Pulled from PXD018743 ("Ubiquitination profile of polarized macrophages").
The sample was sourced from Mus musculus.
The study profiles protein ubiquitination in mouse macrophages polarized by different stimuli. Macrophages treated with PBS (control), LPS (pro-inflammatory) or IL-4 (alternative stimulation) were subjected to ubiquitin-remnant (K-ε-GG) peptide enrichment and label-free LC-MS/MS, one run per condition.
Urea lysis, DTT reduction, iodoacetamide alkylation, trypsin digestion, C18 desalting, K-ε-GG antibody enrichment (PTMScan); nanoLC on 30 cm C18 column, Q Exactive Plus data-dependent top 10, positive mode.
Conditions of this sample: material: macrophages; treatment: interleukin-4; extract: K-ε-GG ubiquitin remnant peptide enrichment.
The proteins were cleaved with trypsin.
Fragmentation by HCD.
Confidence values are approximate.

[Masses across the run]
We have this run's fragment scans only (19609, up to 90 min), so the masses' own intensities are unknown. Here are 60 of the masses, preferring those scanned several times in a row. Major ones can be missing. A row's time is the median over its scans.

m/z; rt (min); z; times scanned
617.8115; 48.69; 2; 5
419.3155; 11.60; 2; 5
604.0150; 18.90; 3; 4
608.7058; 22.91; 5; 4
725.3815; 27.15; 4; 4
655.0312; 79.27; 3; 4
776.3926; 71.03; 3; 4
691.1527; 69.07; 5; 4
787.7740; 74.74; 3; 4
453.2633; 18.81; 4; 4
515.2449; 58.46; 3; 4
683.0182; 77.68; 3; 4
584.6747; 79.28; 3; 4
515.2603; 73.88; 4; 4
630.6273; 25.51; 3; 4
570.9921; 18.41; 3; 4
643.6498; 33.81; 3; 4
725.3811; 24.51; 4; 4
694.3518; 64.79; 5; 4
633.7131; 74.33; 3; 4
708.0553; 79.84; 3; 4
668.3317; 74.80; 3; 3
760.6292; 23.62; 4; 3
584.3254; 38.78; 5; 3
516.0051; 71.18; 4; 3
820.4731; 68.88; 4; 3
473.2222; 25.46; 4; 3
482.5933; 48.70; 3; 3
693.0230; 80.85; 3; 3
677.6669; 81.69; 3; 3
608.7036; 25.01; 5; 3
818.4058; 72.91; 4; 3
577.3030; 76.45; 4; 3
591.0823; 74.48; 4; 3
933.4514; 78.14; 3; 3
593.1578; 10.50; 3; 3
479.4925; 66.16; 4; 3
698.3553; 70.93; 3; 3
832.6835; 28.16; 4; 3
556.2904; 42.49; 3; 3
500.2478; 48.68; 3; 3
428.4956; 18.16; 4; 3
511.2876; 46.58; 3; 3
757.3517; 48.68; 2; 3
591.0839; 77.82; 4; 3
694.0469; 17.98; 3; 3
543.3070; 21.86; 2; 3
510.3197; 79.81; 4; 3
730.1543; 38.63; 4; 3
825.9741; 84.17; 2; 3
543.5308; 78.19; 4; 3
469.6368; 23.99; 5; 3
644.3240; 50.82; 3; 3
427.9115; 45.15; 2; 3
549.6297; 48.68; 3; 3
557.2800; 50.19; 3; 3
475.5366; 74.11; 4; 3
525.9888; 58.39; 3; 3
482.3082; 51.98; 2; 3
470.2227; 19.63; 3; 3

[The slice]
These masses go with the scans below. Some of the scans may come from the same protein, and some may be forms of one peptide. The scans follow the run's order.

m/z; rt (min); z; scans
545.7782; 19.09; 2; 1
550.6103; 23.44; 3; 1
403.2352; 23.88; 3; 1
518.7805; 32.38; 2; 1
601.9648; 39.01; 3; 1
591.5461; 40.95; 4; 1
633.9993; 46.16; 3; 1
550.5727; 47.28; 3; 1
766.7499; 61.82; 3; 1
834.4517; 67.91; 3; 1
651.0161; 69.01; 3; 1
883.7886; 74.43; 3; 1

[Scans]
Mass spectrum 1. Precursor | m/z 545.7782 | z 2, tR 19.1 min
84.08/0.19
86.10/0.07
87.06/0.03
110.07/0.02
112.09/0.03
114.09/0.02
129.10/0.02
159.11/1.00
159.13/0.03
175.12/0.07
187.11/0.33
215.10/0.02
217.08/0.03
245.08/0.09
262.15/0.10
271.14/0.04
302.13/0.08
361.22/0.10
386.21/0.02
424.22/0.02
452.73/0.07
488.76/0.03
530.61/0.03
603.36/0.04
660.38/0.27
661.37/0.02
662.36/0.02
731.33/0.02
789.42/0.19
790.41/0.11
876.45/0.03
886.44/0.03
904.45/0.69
Peptide: SVDEGK(gg)VSR
Probability correct: 0.99
Other candidates: none
Peaks accounted for: 175.12 y1 | 262.15 y2 | 361.22 y3 | 603.36 y4 | 660.38 y5 | 789.42 y6 | 904.45 y7 | 452.73 y7²⁺ | 187.11 b2 | 302.13 b3 | 386.21 y6-H2O²⁺ | 886.44 y7-H2O | 159.11 a2 | 215.10 internal VD | 217.08 internal DE-CO | 245.08 internal DE | 112.09 imm R-NH3

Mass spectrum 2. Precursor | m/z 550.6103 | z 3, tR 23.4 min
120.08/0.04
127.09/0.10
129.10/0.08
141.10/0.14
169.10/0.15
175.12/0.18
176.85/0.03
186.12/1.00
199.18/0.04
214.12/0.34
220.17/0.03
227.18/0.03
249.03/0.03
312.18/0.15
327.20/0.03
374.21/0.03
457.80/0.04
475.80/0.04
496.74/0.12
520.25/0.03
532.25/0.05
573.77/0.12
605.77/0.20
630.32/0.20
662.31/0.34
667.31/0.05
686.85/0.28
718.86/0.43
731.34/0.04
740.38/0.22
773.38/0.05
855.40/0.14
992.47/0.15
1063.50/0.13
Peptide: NVILM(ox)AHDGK(gg)EHR
Probability correct: 0.99
Other candidates: none
Peaks accounted for: 175.12 y1 | 312.18 y2 | 740.38 y5 | 855.40 y6 | 992.47 y7 | 496.74 y7²⁺ | 1063.50 y8 | 532.25 y8²⁺ | 605.77 y9²⁺ | 662.31 y10²⁺ | 718.86 y11²⁺ | 214.12 b2 | 327.20 b3 | 573.77 y9-CH4SO²⁺ | 630.32 y10-CH4SO²⁺ | 686.85 y11-CH4SO²⁺ | 186.12 a2 | 199.18 internal IL-CO | 227.18 internal IL

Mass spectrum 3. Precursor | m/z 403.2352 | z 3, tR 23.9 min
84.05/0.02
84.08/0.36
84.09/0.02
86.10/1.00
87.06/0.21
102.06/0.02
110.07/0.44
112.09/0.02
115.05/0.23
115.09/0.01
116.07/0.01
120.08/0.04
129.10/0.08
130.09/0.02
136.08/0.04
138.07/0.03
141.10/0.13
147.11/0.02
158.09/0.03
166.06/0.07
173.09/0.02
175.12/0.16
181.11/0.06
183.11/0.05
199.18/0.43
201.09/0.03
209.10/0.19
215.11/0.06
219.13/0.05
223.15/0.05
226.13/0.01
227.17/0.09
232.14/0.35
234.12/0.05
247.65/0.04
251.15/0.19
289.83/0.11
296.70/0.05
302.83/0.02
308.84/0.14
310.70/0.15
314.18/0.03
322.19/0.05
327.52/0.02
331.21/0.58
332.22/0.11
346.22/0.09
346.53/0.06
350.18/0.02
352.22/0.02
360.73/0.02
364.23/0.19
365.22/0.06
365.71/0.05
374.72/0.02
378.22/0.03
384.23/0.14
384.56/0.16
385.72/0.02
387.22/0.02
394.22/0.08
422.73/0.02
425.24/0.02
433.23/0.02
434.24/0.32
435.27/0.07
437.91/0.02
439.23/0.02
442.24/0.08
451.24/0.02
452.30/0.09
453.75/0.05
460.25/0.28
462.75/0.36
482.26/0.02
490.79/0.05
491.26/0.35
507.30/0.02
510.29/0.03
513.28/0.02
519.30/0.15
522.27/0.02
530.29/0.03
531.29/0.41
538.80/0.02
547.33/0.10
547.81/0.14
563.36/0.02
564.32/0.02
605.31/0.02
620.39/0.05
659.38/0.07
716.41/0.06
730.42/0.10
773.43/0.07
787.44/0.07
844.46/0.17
Peptide: LLHAK(gg)AEVGR
Probability correct: 0.99
Other candidates: none
Peaks accounted for: 175.12 y1 | 232.14 y2 | 331.21 y3 | 460.25 y4 | 531.29 y5 | 773.43 y6 | 387.22 y6²⁺ | 844.46 y7 | 422.73 y7²⁺ | 491.26 y8²⁺ | 547.81 y9²⁺ | 227.17 b2 | 364.23 b3 | 435.27 b4 | 158.09 y1-NH3 | 215.11 y2-NH3 | 314.18 y3-NH3 | 442.24 y4-H2O | 513.28 y5-H2O | 482.26 y8-H2O²⁺ | 538.80 y9-H2O²⁺ | 199.18 a2 | 173.09 internal AE-CO | 181.11 internal HA-CO | 201.09 internal AE | 209.10 internal HA | 223.15 internal LH-CO | 251.15 internal LH | 322.19 internal LHA | 451.24 internal HAK(gg) | 522.27 internal HAK(gg)A | 564.32 internal LHAK(gg) | 84.05 imm E-H2O | 86.10 imm L/I | 102.06 imm E | 110.07 imm H | 112.09 imm R-NH3

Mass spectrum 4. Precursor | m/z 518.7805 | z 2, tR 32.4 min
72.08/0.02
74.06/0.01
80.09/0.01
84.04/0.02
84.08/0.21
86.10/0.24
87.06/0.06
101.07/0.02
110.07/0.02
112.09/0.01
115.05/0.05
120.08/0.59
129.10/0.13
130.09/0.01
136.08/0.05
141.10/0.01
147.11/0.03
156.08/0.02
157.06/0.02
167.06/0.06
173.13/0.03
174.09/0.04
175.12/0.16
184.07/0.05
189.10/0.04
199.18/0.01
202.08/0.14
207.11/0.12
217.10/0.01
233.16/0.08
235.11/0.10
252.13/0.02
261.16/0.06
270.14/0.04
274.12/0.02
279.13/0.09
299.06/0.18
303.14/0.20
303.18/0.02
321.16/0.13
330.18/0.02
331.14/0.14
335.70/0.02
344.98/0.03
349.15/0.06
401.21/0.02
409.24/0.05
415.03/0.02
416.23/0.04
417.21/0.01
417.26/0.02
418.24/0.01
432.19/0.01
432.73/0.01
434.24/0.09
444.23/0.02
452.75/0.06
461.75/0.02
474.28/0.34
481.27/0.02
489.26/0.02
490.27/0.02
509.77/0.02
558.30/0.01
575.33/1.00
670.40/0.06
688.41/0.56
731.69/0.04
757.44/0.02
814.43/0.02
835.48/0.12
Peptide: GGSFLTGK(gg)R
Probability correct: 0.99
Other candidates: none
Peaks accounted for: 175.12 y1 | 417.26 y2 | 474.28 y3 | 575.33 y4 | 688.41 y5 | 835.48 y6 | 418.24 y6²⁺ | 461.75 y7²⁺ | 490.27 y8²⁺ | 115.05 b2 | 202.08 b3 | 349.15 b4 | 558.30 y4-NH3 | 670.40 y5-H2O | 335.70 y5-H2O²⁺ | 409.24 y6-H2O²⁺ | 452.75 y7-H2O²⁺ | 184.07 b3-H2O | 331.14 b4-H2O | 444.23 b5-H2O | 87.06 a2 | 174.09 a3 | 321.16 a4 | 509.77 parent-H2O²⁺ | 207.11 internal SF-CO | 217.10 internal SF-H2O | 233.16 internal FL-CO | 235.11 internal SF | 261.16 internal FL | 401.21 internal TGK(gg) | 74.06 imm T | 86.10 imm L/I | 112.09 imm R-NH3 | 120.08 imm F

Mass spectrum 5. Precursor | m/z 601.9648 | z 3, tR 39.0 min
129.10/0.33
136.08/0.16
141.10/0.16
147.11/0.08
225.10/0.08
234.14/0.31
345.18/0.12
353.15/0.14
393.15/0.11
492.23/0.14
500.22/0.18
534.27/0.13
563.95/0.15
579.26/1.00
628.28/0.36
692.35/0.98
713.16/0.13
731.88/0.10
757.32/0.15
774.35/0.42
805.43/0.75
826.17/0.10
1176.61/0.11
Peptide: HSQFQEK(gg)LISEESK
Probability correct: 0.99
Other candidates: none
Peaks accounted for: 147.11 y1 | 234.14 y2 | 492.23 y4 | 579.26 y5 | 692.35 y6 | 805.43 y7 | 1176.61 y9 | 225.10 b2 | 353.15 b3 | 500.22 b4 | 628.28 b5 | 757.32 b6 | 129.10 y1-H2O | 345.18 y3-H2O

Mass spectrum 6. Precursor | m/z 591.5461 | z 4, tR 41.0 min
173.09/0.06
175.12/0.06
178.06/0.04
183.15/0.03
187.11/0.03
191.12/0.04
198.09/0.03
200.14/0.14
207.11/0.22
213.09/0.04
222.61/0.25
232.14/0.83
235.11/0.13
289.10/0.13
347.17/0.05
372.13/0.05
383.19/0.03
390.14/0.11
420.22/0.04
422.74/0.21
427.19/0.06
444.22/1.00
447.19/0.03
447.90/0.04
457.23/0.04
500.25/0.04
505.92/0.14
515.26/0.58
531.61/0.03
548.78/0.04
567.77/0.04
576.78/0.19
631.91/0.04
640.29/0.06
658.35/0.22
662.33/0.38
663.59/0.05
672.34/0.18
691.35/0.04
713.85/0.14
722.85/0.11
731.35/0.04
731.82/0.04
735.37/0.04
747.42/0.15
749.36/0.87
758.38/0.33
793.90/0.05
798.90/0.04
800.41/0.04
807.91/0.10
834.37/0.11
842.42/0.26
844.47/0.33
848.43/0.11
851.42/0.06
Peptide: C(cam)QTIHGHK(gg)GPITAVSFAPDGR
Probability correct: 0.99
Other candidates: none
Peaks accounted for: 175.12 y1 | 232.14 y2 | 347.17 y3 | 444.22 y4 | 222.61 y4²⁺ | 515.26 y5 | 662.33 y6 | 749.36 y7 | 848.43 y8 | 289.10 b2 | 390.14 b3 | 640.29 b5 | 834.37 b7 | 672.34 b11²⁺ | 722.85 b12²⁺ | 758.38 b13²⁺ | 505.92 b13³⁺ | 807.91 b14²⁺ | 851.42 b15²⁺ | 427.19 y4-NH3 | 731.35 y7-H2O | 372.13 b3-H2O | 713.85 b12-H2O²⁺ | 798.90 b14-H2O²⁺ | 842.42 b15-H2O²⁺ | 173.09 internal TA | 187.11 internal VS | 207.11 internal SF-CO | 213.09 internal PD | 235.11 internal SF

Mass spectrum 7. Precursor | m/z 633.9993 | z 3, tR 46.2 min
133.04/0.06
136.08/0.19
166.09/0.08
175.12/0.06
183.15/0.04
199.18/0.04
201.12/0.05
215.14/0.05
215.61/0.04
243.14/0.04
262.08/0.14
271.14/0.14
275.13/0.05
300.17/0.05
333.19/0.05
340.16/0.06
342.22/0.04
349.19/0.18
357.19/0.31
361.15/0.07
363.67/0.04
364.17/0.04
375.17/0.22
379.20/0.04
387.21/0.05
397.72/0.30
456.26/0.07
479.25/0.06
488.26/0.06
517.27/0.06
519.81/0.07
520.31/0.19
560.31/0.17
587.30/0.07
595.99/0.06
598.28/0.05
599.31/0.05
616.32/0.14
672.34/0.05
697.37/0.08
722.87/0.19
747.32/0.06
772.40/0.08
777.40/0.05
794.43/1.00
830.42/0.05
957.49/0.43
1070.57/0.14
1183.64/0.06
Peptide: NK(gg)VTC(cam)LLYPHQVSAR
Probability correct: 0.99
Other candidates: none
Peaks accounted for: 175.12 y1 | 333.19 y3 | 560.31 y5 | 697.37 y6 | 349.19 y6²⁺ | 794.43 y7 | 397.72 y7²⁺ | 957.49 y8 | 479.25 y8²⁺ | 1070.57 y9 | 1183.64 y10 | 672.34 y11²⁺ | 722.87 y12²⁺ | 772.40 y13²⁺ | 595.99 y14³⁺ | 357.19 b2 | 456.26 b3 | 830.42 b6 | 777.40 y7-NH3 | 340.16 b2-NH3 | 201.12 internal VT | 262.08 internal TC(cam) | 342.22 internal K(gg)V | 361.15 internal VTC(cam) | 375.17 internal TC(cam)L | 387.21 internal C(cam)LL | 133.04 imm C(cam) | 136.08 imm Y

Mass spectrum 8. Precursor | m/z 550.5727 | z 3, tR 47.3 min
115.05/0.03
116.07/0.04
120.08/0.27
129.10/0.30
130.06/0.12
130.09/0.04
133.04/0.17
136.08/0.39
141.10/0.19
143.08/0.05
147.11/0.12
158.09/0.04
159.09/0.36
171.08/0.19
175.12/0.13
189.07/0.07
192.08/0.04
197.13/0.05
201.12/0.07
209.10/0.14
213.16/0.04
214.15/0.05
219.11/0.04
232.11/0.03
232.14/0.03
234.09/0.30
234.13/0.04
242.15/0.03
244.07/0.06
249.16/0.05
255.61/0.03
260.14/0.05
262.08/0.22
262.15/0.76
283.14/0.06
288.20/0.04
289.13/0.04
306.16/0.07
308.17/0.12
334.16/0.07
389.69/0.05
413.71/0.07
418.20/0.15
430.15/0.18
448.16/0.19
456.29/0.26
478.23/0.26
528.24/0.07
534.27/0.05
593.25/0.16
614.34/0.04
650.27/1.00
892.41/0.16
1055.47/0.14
Peptide: C(cam)TWFYK(gg)GDTDSR
Probability correct: 0.99
Other candidates: none
Peaks accounted for: 175.12 y1 | 262.15 y2 | 478.23 y4 | 593.25 y5 | 650.27 y6 | 892.41 y7 | 1055.47 y8 | 528.24 y8²⁺ | 262.08 b2 | 448.16 b3 | 158.09 y1-NH3 | 244.07 b2-H2O | 430.15 b3-H2O | 133.04 a1 | 234.09 a2 | 306.16 internal WF-CO | 334.16 internal WF | 120.08 imm F | 136.08 imm Y | 159.09 imm W

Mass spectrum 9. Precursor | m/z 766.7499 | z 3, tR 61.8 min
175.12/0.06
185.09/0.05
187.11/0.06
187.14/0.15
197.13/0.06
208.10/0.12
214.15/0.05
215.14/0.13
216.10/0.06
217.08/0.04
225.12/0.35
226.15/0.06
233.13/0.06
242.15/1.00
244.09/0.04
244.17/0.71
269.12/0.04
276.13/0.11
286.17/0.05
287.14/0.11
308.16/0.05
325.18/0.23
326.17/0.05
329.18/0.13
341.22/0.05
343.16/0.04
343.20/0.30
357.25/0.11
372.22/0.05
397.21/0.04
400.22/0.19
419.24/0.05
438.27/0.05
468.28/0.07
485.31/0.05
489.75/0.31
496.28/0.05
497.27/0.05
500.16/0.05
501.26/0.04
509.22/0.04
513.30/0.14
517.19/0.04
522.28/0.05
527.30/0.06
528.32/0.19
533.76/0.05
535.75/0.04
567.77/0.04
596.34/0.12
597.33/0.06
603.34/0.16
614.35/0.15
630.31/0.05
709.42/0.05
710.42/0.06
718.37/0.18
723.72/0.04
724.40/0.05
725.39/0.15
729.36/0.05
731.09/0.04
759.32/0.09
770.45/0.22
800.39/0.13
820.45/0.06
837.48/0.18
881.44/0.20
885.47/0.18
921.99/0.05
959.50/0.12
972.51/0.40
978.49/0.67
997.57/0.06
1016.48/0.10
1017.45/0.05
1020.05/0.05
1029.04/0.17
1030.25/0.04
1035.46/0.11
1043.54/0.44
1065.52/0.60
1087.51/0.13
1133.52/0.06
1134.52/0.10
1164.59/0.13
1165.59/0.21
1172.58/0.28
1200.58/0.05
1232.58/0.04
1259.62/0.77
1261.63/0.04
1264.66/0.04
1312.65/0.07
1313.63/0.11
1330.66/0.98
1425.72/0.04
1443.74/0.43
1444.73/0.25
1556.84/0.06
Peptide: LQTLATNLLASEASDK(gg)GNLPK
Probability correct: 0.99
Other candidates: none
Peaks accounted for: 244.17 y2 | 357.25 y3 | 528.32 y5 | 770.45 y6 | 885.47 y7 | 972.51 y8 | 1043.54 y9 | 522.28 y9²⁺ | 1172.58 y10 | 1259.62 y11 | 630.31 y11²⁺ | 1330.66 y12 | 1443.74 y13 | 1556.84 y14 | 921.99 y17²⁺ | 1029.04 y19²⁺ | 242.15 b2 | 343.20 b3 | 226.15 y2-H2O | 1312.65 y12-H2O | 1313.63 y12-NH3 | 1425.72 y13-H2O | 1020.05 y19-H2O²⁺ | 225.12 b2-NH3 | 325.18 b3-H2O | 326.17 b3-NH3 | 438.27 b4-H2O | 724.40 b7-H2O | 725.39 b7-NH3 | 837.48 b8-H2O | 214.15 a2 | 187.14 internal TL-CO | 197.13 internal TL-H2O | 215.14 internal TL | 216.10 internal TN | 217.08 internal SE | 269.12 internal ATN-H2O | 286.17 internal TLA | 287.14 internal ATN | 329.18 internal TNL | 341.22 internal NLL | 400.22 internal LATN

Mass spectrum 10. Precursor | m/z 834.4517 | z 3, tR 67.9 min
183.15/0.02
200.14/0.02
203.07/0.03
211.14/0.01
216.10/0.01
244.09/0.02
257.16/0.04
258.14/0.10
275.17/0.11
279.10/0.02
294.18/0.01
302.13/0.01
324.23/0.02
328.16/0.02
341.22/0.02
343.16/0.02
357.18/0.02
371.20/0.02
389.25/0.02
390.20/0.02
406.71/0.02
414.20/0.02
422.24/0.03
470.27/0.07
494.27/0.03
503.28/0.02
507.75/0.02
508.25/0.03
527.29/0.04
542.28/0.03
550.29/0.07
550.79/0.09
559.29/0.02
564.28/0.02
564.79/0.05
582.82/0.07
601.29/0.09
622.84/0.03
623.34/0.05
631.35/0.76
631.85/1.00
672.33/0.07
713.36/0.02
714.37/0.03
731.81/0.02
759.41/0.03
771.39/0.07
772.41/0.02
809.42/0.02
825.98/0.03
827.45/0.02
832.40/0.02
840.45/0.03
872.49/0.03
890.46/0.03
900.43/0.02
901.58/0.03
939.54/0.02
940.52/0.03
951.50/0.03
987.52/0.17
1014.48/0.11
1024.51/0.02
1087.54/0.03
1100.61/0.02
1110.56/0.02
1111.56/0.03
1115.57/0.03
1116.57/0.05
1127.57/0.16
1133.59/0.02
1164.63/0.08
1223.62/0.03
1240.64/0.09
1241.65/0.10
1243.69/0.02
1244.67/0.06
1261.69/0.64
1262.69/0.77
Peptide: SDVGK(gg)AVENLIPPVQHSLLDQK
Probability correct: 0.99
Other candidates: none
Peaks accounted for: 275.17 y2 | 390.20 y3 | 503.28 y4 | 840.45 y7 | 1164.63 y10 | 582.82 y10²⁺ | 1261.69 y11 | 631.35 y11²⁺ | 1100.61 y19²⁺ | 203.07 b2 | 302.13 b3 | 601.29 b5 | 672.33 b6 | 771.39 b7 | 900.43 b8 | 1014.48 b9 | 507.75 b9²⁺ | 1127.57 b10 | 564.28 b10²⁺ | 1240.64 b11 | 257.16 y2-H2O | 258.14 y2-NH3 | 1243.69 y11-H2O | 1244.67 y11-NH3 | 622.84 y11-NH3²⁺ | 1223.62 b11-NH3 | 183.15 internal IP-CO | 211.14 internal IP | 216.10 internal EN-CO | 244.09 internal EN | 294.18 internal PPV | 324.23 internal LIP | 341.22 internal NLI | 343.16 internal VEN | 357.18 internal ENL | 371.20 internal GK(gg)A | 422.24 internal PPVQ | 470.27 internal VGK(gg)A | 559.29 internal PPVQH | 631.85 y11²⁺ 13C | 1241.65 b11 13C | 1262.69 y11 13C

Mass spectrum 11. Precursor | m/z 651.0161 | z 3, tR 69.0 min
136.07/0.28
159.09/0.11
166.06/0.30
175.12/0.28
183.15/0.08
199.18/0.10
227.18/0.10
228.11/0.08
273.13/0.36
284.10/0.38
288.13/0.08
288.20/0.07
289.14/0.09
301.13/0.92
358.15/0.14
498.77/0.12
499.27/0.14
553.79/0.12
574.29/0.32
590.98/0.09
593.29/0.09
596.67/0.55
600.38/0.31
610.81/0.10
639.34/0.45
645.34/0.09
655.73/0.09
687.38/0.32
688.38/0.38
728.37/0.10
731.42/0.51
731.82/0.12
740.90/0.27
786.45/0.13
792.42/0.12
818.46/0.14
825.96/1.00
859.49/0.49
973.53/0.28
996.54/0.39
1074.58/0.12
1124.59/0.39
Peptide: YHGLSGLVQHQMAQLLR
Probability correct: 0.99
Other candidates: none
Peaks accounted for: 175.12 y1 | 288.20 y2 | 600.38 y5 | 731.42 y6 | 859.49 y7 | 996.54 y8 | 498.77 y8²⁺ | 1124.59 y9 | 740.90 y13²⁺ | 825.96 y15²⁺ | 301.13 b2 | 358.15 b3 | 728.37 b7 | 610.81 b11²⁺ | 273.13 a2 | 645.34 parent-NH3³⁺ | 199.18 internal LL-CO | 227.18 internal LL | 136.07 imm Y | 499.27 y8²⁺ 13C

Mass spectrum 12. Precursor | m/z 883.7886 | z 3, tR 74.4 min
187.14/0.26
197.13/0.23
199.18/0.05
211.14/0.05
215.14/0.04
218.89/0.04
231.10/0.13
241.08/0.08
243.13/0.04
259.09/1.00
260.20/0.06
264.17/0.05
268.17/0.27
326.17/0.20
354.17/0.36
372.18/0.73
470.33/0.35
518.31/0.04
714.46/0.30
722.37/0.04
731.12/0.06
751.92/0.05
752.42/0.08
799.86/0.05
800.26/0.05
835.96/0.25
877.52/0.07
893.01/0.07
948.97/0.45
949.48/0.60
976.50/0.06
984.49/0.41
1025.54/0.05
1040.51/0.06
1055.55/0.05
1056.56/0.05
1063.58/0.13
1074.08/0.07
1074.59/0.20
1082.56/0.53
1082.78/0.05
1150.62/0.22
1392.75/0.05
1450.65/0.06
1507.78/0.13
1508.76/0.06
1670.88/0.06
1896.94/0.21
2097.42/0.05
Peptide: EEIIPVAPEYDK(gg)SGEYPFPLIK picked at isotope +1
Probability correct: 0.99
Other candidates: none
Peaks accounted for: 260.20 y2 | 187.14 y3²⁺ | 470.33 y4 | 714.46 y6 | 877.52 y7 | 1063.58 y9 | 1150.62 y10 | 1392.75 y11 | 1507.78 y12 | 1896.94 y15 | 948.97 y15²⁺ | 984.49 y16²⁺ | 1082.56 y18²⁺ | 259.09 b2 | 372.18 b3 | 752.42 b7 | 241.08 b2-H2O | 354.17 b3-H2O | 231.10 a2 | 197.13 internal PV | 211.14 internal IP | 215.14 internal EI-CO | 243.13 internal EI | 268.17 internal PVA | 949.48 y15²⁺ 13C

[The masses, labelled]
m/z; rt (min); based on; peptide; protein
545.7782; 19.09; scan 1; SVDEGK(gg)VSR; Sec23ip
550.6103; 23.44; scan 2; NVILM(ox)AHDGK(gg)EHR; Wdr7
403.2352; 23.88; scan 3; LLHAK(gg)AEVGR; Wdr7
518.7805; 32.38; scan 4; GGSFLTGK(gg)R; Wdr7
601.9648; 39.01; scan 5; HSQFQEK(gg)LISEESK; Sec23ip
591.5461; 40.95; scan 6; C(cam)QTIHGHK(gg)GPITAVSFAPDGR; Wdr7
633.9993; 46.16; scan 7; NK(gg)VTC(cam)LLYPHQVSAR; Wdr7
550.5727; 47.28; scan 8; C(cam)TWFYK(gg)GDTDSR; Sec23ip
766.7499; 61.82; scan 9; LQTLATNLLASEASDK(gg)GNLPK; Wdr7
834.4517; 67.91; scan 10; SDVGK(gg)AVENLIPPVQHSLLDQK; Wdr7
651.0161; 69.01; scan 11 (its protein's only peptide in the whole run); YHGLSGLVQHQMAQLLR; Accs (rests on one peptide)
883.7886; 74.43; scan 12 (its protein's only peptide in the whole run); EEIIPVAPEYDK(gg)SGEYPFPLIK picked at isotope +1; Acadm (rests on one peptide)

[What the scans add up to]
- Scans 1, 5 and 8: 3 peptides of SEC23-interacting protein (Sec23ip, Q6NZC7). These scans cover residues 339-350, 482-490 and 613-626 of its 998 residues.
- Scans 2, 3, 4, 6, 7, 9 and 10: 7 peptides of WD repeat-containing protein 7 (Wdr7, Q920I9). These scans cover residues 298-319, 465-479, 648-668, 730-738, 858-867, 1386-1406 and 1474-1486 of its 1489 residues.